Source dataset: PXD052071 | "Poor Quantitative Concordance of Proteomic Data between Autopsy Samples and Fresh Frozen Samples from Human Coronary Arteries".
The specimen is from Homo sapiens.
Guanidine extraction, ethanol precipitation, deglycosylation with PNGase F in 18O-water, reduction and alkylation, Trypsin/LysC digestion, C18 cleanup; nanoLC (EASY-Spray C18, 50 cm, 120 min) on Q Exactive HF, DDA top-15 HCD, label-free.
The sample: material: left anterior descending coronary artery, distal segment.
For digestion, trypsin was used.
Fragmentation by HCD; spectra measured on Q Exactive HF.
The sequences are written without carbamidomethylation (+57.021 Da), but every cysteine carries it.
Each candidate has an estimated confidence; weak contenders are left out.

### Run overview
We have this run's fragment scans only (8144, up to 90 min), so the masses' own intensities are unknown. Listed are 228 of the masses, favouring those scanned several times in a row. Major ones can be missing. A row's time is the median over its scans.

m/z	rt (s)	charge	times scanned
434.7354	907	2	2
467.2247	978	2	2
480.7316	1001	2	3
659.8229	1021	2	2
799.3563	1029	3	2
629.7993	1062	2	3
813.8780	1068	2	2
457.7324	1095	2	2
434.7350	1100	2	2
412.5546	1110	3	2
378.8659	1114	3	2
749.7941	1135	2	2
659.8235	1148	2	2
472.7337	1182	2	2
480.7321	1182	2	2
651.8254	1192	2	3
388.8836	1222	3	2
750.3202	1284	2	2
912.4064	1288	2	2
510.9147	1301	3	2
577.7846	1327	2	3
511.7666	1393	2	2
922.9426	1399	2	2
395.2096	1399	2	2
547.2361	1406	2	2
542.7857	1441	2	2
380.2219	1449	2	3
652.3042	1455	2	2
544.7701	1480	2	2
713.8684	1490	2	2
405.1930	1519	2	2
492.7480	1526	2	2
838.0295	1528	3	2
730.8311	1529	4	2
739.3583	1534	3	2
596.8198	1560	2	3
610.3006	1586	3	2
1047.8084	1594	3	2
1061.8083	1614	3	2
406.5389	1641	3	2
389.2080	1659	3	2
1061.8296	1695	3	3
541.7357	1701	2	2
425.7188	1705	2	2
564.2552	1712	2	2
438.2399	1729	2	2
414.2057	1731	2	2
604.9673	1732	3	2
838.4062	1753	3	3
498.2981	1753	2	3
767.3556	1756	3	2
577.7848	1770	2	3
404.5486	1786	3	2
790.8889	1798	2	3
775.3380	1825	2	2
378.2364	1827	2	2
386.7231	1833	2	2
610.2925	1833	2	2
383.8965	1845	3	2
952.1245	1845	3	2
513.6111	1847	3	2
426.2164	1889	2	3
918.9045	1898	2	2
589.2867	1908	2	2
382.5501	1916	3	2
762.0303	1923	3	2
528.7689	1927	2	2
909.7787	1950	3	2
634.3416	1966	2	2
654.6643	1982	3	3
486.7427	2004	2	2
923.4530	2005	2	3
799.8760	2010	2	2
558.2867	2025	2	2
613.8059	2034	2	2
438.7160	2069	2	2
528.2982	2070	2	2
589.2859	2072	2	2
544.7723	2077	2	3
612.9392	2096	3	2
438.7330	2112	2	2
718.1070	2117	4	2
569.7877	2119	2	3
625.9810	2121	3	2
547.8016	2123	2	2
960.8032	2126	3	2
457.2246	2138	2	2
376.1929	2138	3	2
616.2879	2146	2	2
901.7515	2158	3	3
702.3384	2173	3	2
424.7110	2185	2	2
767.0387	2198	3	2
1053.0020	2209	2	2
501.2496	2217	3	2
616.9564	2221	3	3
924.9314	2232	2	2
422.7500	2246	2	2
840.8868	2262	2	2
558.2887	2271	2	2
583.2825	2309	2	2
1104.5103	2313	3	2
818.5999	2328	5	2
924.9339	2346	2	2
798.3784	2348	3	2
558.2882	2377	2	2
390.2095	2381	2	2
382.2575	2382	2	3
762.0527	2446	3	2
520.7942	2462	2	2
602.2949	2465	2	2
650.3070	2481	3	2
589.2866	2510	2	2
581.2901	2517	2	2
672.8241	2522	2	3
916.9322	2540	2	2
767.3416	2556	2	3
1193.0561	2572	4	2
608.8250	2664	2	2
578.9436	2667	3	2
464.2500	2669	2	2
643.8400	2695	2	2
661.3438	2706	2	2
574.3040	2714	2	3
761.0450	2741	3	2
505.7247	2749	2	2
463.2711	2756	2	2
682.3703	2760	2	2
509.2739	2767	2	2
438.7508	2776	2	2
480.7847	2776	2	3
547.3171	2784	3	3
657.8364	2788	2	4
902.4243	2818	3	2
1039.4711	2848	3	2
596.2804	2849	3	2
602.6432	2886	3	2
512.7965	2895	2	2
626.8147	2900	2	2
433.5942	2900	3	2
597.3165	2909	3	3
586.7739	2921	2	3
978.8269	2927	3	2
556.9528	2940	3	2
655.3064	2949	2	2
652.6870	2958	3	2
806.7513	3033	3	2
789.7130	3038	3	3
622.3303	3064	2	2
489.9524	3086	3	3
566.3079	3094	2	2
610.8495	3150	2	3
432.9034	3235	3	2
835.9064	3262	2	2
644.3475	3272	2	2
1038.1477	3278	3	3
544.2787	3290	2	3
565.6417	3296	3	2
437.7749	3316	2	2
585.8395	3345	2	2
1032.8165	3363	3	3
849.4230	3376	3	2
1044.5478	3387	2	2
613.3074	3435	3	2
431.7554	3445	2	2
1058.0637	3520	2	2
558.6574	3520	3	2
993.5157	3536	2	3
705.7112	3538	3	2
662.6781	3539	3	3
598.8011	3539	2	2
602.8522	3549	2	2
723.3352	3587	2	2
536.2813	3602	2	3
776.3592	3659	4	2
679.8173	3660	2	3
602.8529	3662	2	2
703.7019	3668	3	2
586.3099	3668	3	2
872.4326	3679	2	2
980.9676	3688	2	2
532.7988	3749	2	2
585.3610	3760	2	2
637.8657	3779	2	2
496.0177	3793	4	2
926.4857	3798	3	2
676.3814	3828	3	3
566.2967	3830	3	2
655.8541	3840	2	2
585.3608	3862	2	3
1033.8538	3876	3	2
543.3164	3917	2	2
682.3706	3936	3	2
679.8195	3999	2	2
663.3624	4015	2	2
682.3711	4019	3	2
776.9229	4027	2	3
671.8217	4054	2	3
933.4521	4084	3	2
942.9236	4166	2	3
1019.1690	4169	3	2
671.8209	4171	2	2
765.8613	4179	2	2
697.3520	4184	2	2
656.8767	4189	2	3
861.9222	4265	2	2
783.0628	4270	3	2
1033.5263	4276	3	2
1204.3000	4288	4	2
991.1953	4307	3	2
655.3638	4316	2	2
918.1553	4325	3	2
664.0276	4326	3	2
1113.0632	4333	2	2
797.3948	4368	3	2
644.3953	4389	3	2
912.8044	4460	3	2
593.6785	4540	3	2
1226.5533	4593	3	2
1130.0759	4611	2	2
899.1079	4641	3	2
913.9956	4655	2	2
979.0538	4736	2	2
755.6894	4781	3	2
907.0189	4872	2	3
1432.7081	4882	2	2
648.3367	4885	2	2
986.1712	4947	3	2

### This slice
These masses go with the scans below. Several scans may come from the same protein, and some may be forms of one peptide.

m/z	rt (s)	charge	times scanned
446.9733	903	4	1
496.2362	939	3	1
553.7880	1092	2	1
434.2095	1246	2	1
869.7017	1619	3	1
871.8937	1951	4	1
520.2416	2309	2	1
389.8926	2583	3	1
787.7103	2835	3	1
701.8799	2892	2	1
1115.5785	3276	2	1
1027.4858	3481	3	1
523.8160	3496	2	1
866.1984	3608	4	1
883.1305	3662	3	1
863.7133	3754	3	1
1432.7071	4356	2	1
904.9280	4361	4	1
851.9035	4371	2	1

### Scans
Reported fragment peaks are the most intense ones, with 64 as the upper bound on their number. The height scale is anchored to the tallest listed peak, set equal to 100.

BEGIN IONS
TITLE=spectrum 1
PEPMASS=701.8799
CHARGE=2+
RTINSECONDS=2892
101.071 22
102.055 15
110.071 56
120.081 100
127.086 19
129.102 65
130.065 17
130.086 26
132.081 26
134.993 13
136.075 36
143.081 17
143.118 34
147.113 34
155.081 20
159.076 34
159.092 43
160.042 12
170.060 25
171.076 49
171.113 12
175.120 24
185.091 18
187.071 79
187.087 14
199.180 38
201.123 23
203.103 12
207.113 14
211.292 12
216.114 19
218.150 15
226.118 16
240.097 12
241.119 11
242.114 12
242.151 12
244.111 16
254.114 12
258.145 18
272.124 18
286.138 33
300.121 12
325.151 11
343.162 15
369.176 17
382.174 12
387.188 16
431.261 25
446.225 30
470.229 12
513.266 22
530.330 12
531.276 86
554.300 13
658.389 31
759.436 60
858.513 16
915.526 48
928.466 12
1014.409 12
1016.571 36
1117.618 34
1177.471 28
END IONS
What it could be: {"DAVTTGVTGAVNVAK": "almost certain"}
Peak labels:
129.102 → y(1)-H2O
130.086 → y(1)-NH3
147.113 → y(1)
159.076 → a(2)
187.071 → b(2)
201.123 → y(2)-NH3
218.150 → y(2)
258.145 → a(3)
286.138 → b(3)
369.176 → b(4)-H2O
387.188 → b(4)
431.261 → y(4)
470.229 → b(5)-H2O
530.330 → y(5)
658.389 → y(7)
759.436 → y(8)
858.513 → y(9)
915.526 → y(10)
1016.571 → y(11)
1117.618 → y(12)

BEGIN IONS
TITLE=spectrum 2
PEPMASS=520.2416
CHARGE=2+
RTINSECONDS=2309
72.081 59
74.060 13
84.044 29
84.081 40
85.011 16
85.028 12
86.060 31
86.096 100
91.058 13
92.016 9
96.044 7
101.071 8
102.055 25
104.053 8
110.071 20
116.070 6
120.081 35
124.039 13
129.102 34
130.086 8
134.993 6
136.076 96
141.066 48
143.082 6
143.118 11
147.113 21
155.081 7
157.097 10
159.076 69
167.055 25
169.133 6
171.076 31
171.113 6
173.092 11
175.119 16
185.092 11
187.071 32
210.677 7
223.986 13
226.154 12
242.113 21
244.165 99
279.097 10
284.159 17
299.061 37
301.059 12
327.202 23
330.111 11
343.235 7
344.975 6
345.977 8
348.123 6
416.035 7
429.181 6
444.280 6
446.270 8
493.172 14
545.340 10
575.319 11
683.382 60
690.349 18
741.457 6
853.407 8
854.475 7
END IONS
What it could be: {"GEYDMTVPK": "almost certain"}
Peak labels:
72.081 → V immonium
74.060 → T immonium
84.044 → E-H2O immonium
84.081 → K-NH3 immonium
102.055 → E immonium
104.053 → M immonium
129.102 → y(1)-H2O
130.086 → y(1)-NH3
136.076 → Y immonium
147.113 → y(1)
159.076 → a(2)
187.071 → b(2)
226.154 → y(2)-H2O
244.165 → y(2)
330.111 → internal DMT-H2O
343.235 → y(3)
348.123 → internal DMT
444.280 → y(4)
575.319 → y(5)
690.349 → y(6)
853.407 → y(7)

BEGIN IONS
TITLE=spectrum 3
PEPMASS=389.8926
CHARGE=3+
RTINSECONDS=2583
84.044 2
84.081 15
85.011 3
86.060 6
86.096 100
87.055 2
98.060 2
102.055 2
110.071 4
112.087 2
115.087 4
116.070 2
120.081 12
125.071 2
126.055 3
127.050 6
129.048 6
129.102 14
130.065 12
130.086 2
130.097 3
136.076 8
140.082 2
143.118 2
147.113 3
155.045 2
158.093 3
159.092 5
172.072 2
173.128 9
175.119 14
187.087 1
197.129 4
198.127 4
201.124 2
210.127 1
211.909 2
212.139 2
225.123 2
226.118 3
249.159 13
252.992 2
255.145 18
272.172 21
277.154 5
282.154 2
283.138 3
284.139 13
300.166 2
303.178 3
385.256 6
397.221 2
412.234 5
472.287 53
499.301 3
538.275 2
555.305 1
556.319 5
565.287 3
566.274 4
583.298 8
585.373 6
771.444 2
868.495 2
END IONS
What it could be: {"GNKPWISLPR": "almost certain"}
Peak labels:
84.081 → K-NH3 immonium
86.096 → L/I immonium
87.055 → N immonium
112.087 → R-NH3 immonium
155.045 → b(2)-NH3
158.093 → y(1)-NH3
159.092 → W immonium
172.072 → b(2)
173.128 → internal IS-CO
175.119 → y(1)
201.124 → internal IS
255.145 → y(2)-NH3
272.172 → y(2)
282.154 → b(3)-H2O
283.138 → b(3)-NH3
284.139 → internal PW
300.166 → b(3)
385.256 → y(3)
397.221 → b(4)
412.234 → internal KPW
472.287 → y(4)
555.305 → a(5)
565.287 → b(5)-H2O
566.274 → b(5)-NH3
583.298 → b(5)
585.373 → y(5)
771.444 → y(6)
868.495 → y(7)

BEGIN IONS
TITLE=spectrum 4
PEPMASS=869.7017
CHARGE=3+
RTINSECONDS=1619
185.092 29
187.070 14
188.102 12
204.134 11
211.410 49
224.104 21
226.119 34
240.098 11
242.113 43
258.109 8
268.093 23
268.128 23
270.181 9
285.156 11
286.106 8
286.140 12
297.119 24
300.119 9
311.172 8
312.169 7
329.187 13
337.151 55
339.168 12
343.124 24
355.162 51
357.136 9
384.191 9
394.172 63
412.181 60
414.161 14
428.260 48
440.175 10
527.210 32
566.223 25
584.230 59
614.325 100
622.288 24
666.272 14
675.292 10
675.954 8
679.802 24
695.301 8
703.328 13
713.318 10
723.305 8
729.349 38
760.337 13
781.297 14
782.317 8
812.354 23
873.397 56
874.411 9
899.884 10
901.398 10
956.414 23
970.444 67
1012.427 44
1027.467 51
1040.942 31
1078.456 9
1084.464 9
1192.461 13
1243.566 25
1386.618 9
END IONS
What it could be: {"GDP(ox)GPSGP(ox)P(ox)GPP(ox)GDDGERGDDGEVGPR": "less likely", "GDP(ox)GPSGPP(ox)GP(ox)P(ox)GDDGERGDDGEVGPR": "less likely"}
Peak labels, assuming the first:
224.104 → internal GPS-H2O
242.113 → internal GPS
258.109 → a(3)
268.093 → b(3)-H2O
268.128 → internal P(ox)GP
286.106 → b(3)
286.140 → internal GEV
312.169 → y(3)-NH3
329.187 → y(3)
343.124 → b(4)
355.162 → internal P(ox)GPS
412.181 → a(5)
428.260 → y(4)
440.175 → b(5)
527.210 → b(6)
566.223 → b(7)-H2O
584.230 → b(7)
614.325 → y(6)
622.288 → y(12)^2+
679.802 → y(13)^2+
729.349 → y(7)
901.398 → y(9)
1012.427 → y(20)^2+
1040.942 → y(21)^2+
1084.464 → y(22)^2+
1243.566 → y(12)

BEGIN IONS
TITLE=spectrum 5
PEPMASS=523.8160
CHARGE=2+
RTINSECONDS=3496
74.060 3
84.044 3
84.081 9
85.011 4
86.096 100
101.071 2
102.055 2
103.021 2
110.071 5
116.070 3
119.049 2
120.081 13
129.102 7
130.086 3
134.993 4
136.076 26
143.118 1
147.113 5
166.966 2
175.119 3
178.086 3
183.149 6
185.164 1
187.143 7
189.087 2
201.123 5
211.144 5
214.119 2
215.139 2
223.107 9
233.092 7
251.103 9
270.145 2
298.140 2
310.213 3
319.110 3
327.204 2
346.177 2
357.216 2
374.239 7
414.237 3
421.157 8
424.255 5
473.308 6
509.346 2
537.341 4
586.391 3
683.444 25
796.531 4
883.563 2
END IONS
What it could be: {"YSLPIVNLK": "almost certain"}
Peak labels:
84.081 → K-NH3 immonium
86.096 → L/I immonium
129.102 → y(1)-H2O
130.086 → y(1)-NH3
136.076 → Y immonium
147.113 → y(1)
183.149 → internal LP-CO
201.123 → internal SL
211.144 → internal LP
214.119 → internal VN
223.107 → a(2)
233.092 → b(2)-H2O
251.103 → b(2)
310.213 → internal PIV
327.204 → internal IVN
346.177 → b(3)-H2O
357.216 → y(3)-NH3
374.239 → y(3)
424.255 → internal PIVN
473.308 → y(4)
537.341 → internal PIVNL
586.391 → y(5)
683.444 → y(6)
796.531 → y(7)
883.563 → y(8)

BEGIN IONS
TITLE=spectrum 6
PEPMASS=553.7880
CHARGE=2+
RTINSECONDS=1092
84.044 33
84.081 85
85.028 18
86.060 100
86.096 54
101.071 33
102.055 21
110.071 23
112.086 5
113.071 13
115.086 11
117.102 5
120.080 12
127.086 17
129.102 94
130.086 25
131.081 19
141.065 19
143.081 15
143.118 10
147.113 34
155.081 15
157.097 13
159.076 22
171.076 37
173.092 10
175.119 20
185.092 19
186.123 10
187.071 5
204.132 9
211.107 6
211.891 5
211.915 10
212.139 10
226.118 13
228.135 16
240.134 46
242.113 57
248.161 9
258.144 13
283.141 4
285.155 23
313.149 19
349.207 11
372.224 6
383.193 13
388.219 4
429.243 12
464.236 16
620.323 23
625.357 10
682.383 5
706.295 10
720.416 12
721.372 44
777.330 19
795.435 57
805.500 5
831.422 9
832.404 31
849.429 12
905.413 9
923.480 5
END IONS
What it could be: {"GTVQTGVDTTK": "almost certain"}
Peak labels:
84.044 → Q-NH3 immonium
84.081 → K-NH3 immonium
101.071 → Q immonium
129.102 → y(1)-H2O
130.086 → y(1)-NH3
131.081 → a(2)
141.065 → b(2)-H2O
147.113 → y(1)
159.076 → b(2)
240.134 → b(3)-H2O
248.161 → y(2)
258.144 → b(3)
349.207 → y(3)
464.236 → y(4)
620.323 → y(6)
721.372 → y(7)
831.422 → y(8)-H2O
832.404 → y(8)-NH3
849.429 → y(8)

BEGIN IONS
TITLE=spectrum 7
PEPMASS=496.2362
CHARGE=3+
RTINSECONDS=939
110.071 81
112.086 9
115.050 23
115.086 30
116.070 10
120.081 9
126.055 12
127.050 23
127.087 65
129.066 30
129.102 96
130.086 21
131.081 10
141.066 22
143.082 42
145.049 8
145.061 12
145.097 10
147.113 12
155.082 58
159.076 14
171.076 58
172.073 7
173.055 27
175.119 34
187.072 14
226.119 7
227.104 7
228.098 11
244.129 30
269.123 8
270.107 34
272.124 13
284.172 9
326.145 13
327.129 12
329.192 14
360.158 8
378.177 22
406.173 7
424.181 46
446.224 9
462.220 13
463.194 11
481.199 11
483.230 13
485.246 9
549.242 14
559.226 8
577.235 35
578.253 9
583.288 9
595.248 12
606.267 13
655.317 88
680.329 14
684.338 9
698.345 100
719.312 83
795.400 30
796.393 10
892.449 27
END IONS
What it could be: {"GGGPGPGDPPPSETHK": "almost certain"}
Peak labels:
110.071 → H immonium
115.050 → b(2)
129.102 → y(1)-H2O
130.086 → y(1)-NH3
147.113 → y(1)
172.073 → b(3)
269.123 → b(4)
270.107 → internal PGD
284.172 → y(2)
326.145 → b(5)
327.129 → internal GPGD
424.181 → internal PGPGD
577.235 → b(8)-H2O
583.288 → y(5)-H2O
595.248 → b(8)
680.329 → y(6)-H2O
698.345 → y(6)
795.400 → y(7)
892.449 → y(8)

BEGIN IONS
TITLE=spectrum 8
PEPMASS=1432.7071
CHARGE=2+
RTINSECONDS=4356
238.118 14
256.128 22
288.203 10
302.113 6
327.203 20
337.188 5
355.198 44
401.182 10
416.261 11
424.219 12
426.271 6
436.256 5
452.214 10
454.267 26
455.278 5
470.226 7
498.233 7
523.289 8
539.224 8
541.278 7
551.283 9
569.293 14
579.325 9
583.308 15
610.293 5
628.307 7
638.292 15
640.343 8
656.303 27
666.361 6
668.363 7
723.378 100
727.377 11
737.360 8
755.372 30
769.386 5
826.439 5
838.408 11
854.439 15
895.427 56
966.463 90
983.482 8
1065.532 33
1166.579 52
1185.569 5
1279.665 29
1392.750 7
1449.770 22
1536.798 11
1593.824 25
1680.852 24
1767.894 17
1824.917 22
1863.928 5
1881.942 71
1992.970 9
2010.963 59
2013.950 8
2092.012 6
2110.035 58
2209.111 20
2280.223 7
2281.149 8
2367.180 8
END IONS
What it could be: {"VRTDITYPAGFM(ox)DVISIDKTGENFR isolated at M+3": "about even", "VRTDITYP(ox)AGFMDVISIDKTGENFR isolated at M+3": "less likely"}
Peak labels, assuming the first:
668.363 → b(6)-H2O
966.463 → y(8)
1166.579 → y(10)
1279.665 → y(11)
1992.970 → b(18)-H2O
2010.963 → b(18)

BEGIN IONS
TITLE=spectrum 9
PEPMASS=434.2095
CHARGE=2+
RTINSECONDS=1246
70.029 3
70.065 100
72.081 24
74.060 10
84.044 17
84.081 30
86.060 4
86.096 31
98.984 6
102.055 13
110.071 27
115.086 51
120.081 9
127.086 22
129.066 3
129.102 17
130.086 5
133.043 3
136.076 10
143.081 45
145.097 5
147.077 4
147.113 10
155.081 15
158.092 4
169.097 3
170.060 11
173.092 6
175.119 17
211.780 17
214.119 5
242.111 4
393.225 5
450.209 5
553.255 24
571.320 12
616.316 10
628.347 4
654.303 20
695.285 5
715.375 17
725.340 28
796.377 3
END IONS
What it could be: {"AAATCFAR": "almost certain"}
Peak labels:
74.060 → T immonium
115.086 → a(2)
120.081 → F immonium
133.043 → C(cam) immonium
143.081 → b(2)
158.092 → y(1)-NH3
175.119 → y(1)
214.119 → b(3)
393.225 → y(3)
553.255 → y(4)
654.303 → y(5)
725.340 → y(6)
796.377 → y(7)

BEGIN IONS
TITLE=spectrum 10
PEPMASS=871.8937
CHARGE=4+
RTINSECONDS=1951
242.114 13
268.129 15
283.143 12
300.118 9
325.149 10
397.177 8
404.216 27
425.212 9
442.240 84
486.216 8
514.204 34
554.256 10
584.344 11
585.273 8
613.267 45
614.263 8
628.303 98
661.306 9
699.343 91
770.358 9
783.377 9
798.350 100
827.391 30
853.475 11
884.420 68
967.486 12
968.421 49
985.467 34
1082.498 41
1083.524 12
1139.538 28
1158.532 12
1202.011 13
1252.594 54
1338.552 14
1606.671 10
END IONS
What it could be: {"GDFGHVGQP(ox)GPP(ox)GEDGERGAEGPP(ox)GPTGQAGEP(ox)GPR": "less likely"}
Peak labels:
242.114 → internal QP(ox)
268.129 → internal P(ox)GP
300.118 → internal P(ox)GE
325.149 → internal GPP(ox)G
425.212 → y(4)-NH3
442.240 → y(4)
514.204 → b(5)
554.256 → y(5)-NH3
585.273 → a(6)
613.267 → b(6)
628.303 → y(6)
699.343 → y(7)
770.358 → a(8)
798.350 → b(8)
827.391 → y(8)
884.420 → y(9)
968.421 → b(10)
985.467 → y(10)
1139.538 → y(12)
1202.011 → b(25)^2+
1252.594 → y(13)

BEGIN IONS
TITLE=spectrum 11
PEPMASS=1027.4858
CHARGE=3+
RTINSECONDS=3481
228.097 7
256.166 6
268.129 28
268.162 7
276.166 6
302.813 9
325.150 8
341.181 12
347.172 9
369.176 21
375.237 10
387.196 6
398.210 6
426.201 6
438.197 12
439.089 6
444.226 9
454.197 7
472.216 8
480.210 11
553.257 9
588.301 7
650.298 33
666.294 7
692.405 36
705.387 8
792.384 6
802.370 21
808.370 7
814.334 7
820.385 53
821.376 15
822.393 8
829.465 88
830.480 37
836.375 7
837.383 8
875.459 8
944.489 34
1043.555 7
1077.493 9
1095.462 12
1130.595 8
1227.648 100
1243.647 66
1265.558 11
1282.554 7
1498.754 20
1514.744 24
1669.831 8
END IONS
What it could be: {"GFP(ox)GPP(ox)GPDGLP(ox)GSM(ox)GPP(ox)GTPSVDHGFLVTR": "less likely", "GFP(ox)GPP(ox)GPDGLP(ox)GSMGP(ox)P(ox)GTPSVDHGFLVTR": "less likely"}
Peak labels, assuming the first:
268.129 → internal P(ox)GP
276.166 → y(2)
325.150 → internal GPP(ox)G
341.181 → internal GLP(ox)G
369.176 → internal PP(ox)GT
375.237 → y(3)
438.197 → internal P(ox)GPP(ox)G
444.226 → a(5)
472.216 → b(5)
480.210 → internal PP(ox)GPD
553.257 → internal P(ox)GPDGL
692.405 → y(6)
829.465 → y(7)
944.489 → y(8)
1043.555 → y(9)
1130.595 → y(10)
1227.648 → y(11)
1498.754 → y(14)

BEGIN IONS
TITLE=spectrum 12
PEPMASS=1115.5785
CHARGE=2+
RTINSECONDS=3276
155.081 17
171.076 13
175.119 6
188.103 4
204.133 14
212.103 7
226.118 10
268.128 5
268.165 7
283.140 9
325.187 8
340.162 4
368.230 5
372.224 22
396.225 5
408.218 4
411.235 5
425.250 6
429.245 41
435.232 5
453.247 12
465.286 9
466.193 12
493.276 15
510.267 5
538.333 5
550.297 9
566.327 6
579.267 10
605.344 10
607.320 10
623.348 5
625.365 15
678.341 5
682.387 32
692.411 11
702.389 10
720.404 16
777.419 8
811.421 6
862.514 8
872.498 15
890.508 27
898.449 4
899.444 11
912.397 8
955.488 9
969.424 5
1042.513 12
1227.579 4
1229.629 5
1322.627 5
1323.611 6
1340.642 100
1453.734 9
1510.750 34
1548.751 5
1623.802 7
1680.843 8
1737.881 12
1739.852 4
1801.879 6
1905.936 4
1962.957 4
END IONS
What it could be: {"GPLGPAGGIGLP(ox)GQSGSEGPVGPAGK": "highly likely"}
Peak labels:
155.081 → b(2)
171.076 → internal P(ox)G
204.133 → y(2)
226.118 → internal GPA
268.165 → b(3)
283.140 → internal GPAG
325.187 → b(4)
372.224 → y(4)
396.225 → internal PAGGI
429.245 → y(5)
453.247 → internal PAGGIG
493.276 → b(6)
550.297 → b(7)
607.320 → b(8)
625.365 → y(7)
682.387 → y(8)
692.411 → a(9)
702.389 → b(9)-H2O
720.404 → b(9)
777.419 → b(10)
811.421 → y(9)
862.514 → a(11)
872.498 → b(11)-H2O
890.508 → b(11)
898.449 → y(10)
955.488 → y(11)
1042.513 → y(12)
1227.579 → y(14)
1322.627 → y(15)-H2O
1323.611 → y(15)-NH3
1340.642 → y(15)
1453.734 → y(16)
1510.750 → y(17)
1548.751 → b(18)
1623.802 → y(18)
1680.843 → y(19)
1737.881 → y(20)
1801.879 → b(21)
1905.936 → y(22)
1962.957 → y(23)

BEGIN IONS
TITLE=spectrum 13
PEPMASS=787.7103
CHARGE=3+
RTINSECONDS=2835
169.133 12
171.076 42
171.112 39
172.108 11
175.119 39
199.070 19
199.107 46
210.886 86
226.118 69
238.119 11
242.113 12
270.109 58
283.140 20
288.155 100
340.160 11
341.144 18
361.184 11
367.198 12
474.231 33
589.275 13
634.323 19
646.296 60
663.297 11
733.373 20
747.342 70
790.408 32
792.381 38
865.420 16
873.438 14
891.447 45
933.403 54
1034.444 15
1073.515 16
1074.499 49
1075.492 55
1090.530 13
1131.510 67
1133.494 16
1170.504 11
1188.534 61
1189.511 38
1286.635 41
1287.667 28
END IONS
What it could be: {"TGPP(ox)GPP(ox)GVVGPQGPTGETGPMGER": "less likely"}
Peak labels:
175.119 → y(1)
238.119 → b(3)-H2O
283.140 → internal GPQ
340.160 → internal GPQG
361.184 → y(3)
367.198 → internal PP(ox)GV
589.275 → y(5)
646.296 → y(6)
747.342 → y(7)
792.381 → b(9)
873.438 → b(10)-H2O
891.447 → b(10)
933.403 → y(9)
1034.444 → y(10)
1131.510 → y(11)
1170.504 → y(12)-H2O
1188.534 → y(12)

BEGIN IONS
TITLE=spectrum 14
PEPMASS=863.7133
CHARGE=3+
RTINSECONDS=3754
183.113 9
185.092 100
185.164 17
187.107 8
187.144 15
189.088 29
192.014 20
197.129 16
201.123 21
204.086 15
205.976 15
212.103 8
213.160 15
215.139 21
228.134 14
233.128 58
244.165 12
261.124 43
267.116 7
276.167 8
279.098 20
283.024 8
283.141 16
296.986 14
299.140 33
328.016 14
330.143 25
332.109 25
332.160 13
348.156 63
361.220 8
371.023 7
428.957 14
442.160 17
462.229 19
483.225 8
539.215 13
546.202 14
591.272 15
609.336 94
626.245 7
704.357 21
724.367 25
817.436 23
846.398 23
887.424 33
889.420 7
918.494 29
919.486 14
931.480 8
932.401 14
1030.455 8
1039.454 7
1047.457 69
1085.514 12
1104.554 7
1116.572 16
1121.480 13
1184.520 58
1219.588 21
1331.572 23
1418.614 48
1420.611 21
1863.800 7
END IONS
What it could be: {"SPYYN(deam)VSDEISFHCYDGYTLR isolated at M+2": "more likely than not", "SPYYNVSDEISFHCYDGYTLR isolated at M+3": "less likely"}
Peak labels, assuming the first:
185.092 → b(2)
330.143 → b(3)-H2O
332.109 → internal SDE
348.156 → b(3)
442.160 → internal YYN(deam)
539.215 → internal PYYN(deam)
609.336 → y(5)
626.245 → b(5)
724.367 → y(6)
887.424 → y(7)
1047.457 → y(8)
1184.520 → y(9)
1331.572 → y(10)
1418.614 → y(11)

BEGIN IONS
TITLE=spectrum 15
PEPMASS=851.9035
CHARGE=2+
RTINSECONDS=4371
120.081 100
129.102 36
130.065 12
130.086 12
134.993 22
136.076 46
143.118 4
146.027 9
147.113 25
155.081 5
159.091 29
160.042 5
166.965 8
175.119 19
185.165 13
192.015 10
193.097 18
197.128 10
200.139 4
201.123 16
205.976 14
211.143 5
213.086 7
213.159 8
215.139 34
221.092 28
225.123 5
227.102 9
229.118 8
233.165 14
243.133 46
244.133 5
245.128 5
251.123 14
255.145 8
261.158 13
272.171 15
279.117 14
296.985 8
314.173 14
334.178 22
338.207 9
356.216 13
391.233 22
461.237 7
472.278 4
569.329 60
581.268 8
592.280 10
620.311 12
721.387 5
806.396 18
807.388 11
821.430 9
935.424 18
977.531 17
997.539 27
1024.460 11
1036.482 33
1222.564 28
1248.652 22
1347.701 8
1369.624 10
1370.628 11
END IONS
What it could be: {"GYLFWTEWGQYPR": "almost certain"}
Peak labels:
120.081 → F immonium
136.076 → Y immonium
159.091 → W immonium
175.119 → y(1)
193.097 → a(2)
221.092 → b(2)
255.145 → y(2)-NH3
272.171 → y(2)
334.178 → b(3)
620.311 → y(5)
806.396 → y(6)
935.424 → y(7)
1036.482 → y(8)
1222.564 → y(9)
1369.624 → y(10)
1370.628 → y(10) isotope
Probable second peptide in the scan: EILVGDVGVTITDPFK, 2+, precursor 851.96. Ions: y(1) 147.113, b(2) 243.133, b(3) 356.216, y(3) 391.233, y(9) 977.531, y(12) 1248.652

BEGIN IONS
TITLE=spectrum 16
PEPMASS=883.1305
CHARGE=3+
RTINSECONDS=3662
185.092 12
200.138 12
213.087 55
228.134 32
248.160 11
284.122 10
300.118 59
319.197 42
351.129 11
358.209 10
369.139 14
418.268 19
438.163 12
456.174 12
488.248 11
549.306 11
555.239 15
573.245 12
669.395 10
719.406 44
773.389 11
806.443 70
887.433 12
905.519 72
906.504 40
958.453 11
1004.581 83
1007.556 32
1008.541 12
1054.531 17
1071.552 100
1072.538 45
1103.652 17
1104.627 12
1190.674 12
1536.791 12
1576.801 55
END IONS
What it could be: {"TGPM(ox)KEINLAPDSSSVVVSGLMVATK": "almost certain"}
Peak labels:
185.092 → internal PD-CO
213.087 → internal PD
228.134 → a(3)
248.160 → y(2)
284.122 → internal APD
300.118 → internal PDS
319.197 → y(3)
418.268 → y(4)
549.306 → y(5)
719.406 → y(7)
773.389 → b(7)
806.443 → y(8)
887.433 → b(8)
905.519 → y(9)
1004.581 → y(10)
1007.556 → b(10)-CH4SO
1054.531 → b(10)-NH3
1071.552 → b(10)
1103.652 → y(11)
1190.674 → y(12)
1576.801 → y(16)

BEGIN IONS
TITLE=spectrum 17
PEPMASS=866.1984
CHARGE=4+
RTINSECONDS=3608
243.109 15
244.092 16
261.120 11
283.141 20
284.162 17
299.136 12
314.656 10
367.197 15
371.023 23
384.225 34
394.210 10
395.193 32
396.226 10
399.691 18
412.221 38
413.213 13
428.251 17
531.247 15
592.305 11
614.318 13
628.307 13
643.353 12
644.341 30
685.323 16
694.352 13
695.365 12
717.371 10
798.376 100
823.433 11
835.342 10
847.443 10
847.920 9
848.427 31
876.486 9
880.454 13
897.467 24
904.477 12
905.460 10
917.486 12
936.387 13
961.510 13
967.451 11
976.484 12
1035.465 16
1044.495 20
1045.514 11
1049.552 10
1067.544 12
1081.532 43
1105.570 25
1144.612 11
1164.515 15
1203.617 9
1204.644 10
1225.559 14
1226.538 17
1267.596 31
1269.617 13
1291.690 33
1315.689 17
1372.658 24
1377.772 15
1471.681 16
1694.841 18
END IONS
What it could be: {"GPSGIP(ox)GLQGPAGPIGP(ox)QGLP(ox)GLKGEP(ox)GLP(ox)GPP(ox)GEGR": "less likely", "GPSGIP(ox)GLQGPAGP(ox)IGPQGLP(ox)GLKGEP(ox)GLP(ox)GPP(ox)GEGR": "less likely"}
Peak labels, assuming the first:
244.092 → internal GEG
283.141 → internal QGP
284.162 → internal GIP(ox)
299.136 → b(4)
314.656 → y(6)^2+
384.225 → a(5)
394.210 → b(5)-H2O
396.226 → internal LQGP
399.691 → y(8)^2+
412.221 → b(5)
428.251 → internal LKGE
531.247 → y(5)
628.307 → y(6)
685.323 → y(7)
695.365 → b(8)
798.376 → y(8)
823.433 → b(9)
880.454 → b(10)
1081.532 → y(11)
1105.570 → b(13)
1267.596 → y(13)
1315.689 → b(15)

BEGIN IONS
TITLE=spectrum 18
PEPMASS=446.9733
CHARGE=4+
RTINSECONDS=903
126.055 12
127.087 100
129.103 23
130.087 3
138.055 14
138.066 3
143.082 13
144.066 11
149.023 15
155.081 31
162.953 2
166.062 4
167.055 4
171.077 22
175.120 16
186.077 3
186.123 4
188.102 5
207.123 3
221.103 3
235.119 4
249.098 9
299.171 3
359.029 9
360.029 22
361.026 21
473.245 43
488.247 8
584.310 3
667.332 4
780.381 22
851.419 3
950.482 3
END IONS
What it could be: {"GPP(ox)GPP(ox)GKDGLP(ox)GHP(ox)GQR": "less likely"}
Peak labels:
127.087 → a(2)
143.082 → internal P(ox)G-CO
155.081 → b(2)
171.077 → internal P(ox)G
175.120 → y(1)
186.123 → internal GK
299.171 → internal P(ox)GK
473.245 → y(4)
584.310 → internal P(ox)GKDGL
667.332 → y(6)
780.381 → y(7)
950.482 → y(9)

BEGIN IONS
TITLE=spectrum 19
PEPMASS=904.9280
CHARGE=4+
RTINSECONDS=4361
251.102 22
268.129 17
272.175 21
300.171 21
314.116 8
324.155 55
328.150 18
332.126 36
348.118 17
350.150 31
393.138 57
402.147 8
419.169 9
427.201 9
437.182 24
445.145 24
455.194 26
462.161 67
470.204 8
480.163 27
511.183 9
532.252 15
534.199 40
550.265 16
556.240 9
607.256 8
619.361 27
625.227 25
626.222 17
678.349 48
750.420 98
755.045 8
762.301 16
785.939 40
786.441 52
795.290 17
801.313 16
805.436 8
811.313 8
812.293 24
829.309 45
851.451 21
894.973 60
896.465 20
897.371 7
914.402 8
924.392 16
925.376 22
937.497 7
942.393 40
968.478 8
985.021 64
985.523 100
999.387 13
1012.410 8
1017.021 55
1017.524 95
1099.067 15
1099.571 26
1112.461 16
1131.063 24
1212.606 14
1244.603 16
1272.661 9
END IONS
What it could be: {"NDYSYWLSTPEPMPM(ox)SMAPITGENIRPFISR": "highly likely"}
Peak labels:
251.102 → internal YS
272.175 → internal WL-CO
300.171 → internal WL
314.116 → internal PM(ox)S-H2O
324.155 → internal PEP
328.150 → internal TPE
332.126 → internal PM(ox)S
350.150 → internal YW
393.138 → b(3)
419.169 → internal SYW-H2O
437.182 → internal SYW
455.194 → internal PEPM
462.161 → b(4)-H2O
480.163 → b(4)
550.265 → internal SYWL
619.361 → y(5)
625.227 → b(5)-H2O
678.349 → y(18)^3+
750.420 → y(13)^2+
785.939 → y(14)^2+
786.441 → y(14)^2+ isotope
801.313 → a(6)
811.313 → b(6)-H2O
812.293 → b(6)-NH3
829.309 → b(6)
851.451 → y(15)^2+
894.973 → y(16)^2+
914.402 → a(7)
924.392 → b(7)-H2O
925.376 → b(7)-NH3
942.393 → b(7)
968.478 → y(17)^2+
985.021 → y(18)-CH4SO^2+
985.523 → y(18)-CH4SO^2+ isotope
1012.410 → b(8)-NH3
1017.021 → y(18)^2+
1017.524 → y(18)^2+ isotope
1099.067 → y(20)-CH4SO^2+
1099.571 → y(20)-CH4SO^2+ isotope
1112.461 → b(9)-H2O
1131.063 → y(20)^2+
1272.661 → y(11)-NH3

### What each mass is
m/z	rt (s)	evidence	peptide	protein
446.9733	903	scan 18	GPP(ox)GPP(ox)GKDGLP(ox)GHP(ox)GQR (only a guess)	COL5A1 (or a close relative), if the peptide is right
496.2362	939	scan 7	GGGPGPGDPPPSETHK	RRAS
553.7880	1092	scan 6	GTVQTGVDTTK	PLIN4
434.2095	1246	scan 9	AAATCFAR	PLA2G2A
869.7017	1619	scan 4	GDP(ox)GPSGP(ox)P(ox)GPP(ox)GDDGERGDDGEVGPR (only a guess)	COL5A1, if the peptide is right
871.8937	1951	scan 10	GDFGHVGQP(ox)GPP(ox)GEDGERGAEGPP(ox)GPTGQAGEP(ox)GPR (only a guess)	COL5A3, if the peptide is right
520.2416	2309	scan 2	GEYDMTVPK	AHNAK
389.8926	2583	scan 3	GNKPWISLPR	RPS4X (or a close relative)
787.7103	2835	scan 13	TGPP(ox)GPP(ox)GVVGPQGPTGETGPMGER (only a guess)	COL5A1, if the peptide is right
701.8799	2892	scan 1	DAVTTGVTGAVNVAK	PLIN4
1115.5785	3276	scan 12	GPLGPAGGIGLP(ox)GQSGSEGPVGPAGK	COL5A3
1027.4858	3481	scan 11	GFP(ox)GPP(ox)GPDGLP(ox)GSM(ox)GPP(ox)GTPSVDHGFLVTR (only a guess)	COL4A1, if the peptide is right
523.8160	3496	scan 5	YSLPIVNLK	COL15A1
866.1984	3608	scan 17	GPSGIP(ox)GLQGPAGPIGP(ox)QGLP(ox)GLKGEP(ox)GLP(ox)GPP(ox)GEGR (only a guess)	COL8A2, if the peptide is right
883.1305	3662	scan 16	TGPM(ox)KEINLAPDSSSVVVSGLMVATK	FN1
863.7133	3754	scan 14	SPYYN(deam)VSDEISFHCYDGYTLR isolated at M+2 (uncertain)	CFB
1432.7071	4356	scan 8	VRTDITYPAGFM(ox)DVISIDKTGENFR isolated at M+3 (only a guess)	RPS4X, if the peptide is right
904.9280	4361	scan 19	NDYSYWLSTPEPMPM(ox)SMAPITGENIRPFISR	COL4A1
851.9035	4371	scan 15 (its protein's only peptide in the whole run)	GYLFWTEWGQYPR	LRP1 (rests on one peptide)

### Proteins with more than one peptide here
- Scans 1 and 6: 2 peptides of Perilipin-4 (PLIN4, Q96Q06). These scans cover residues 515-525 and 962-976 of its 1371 residues.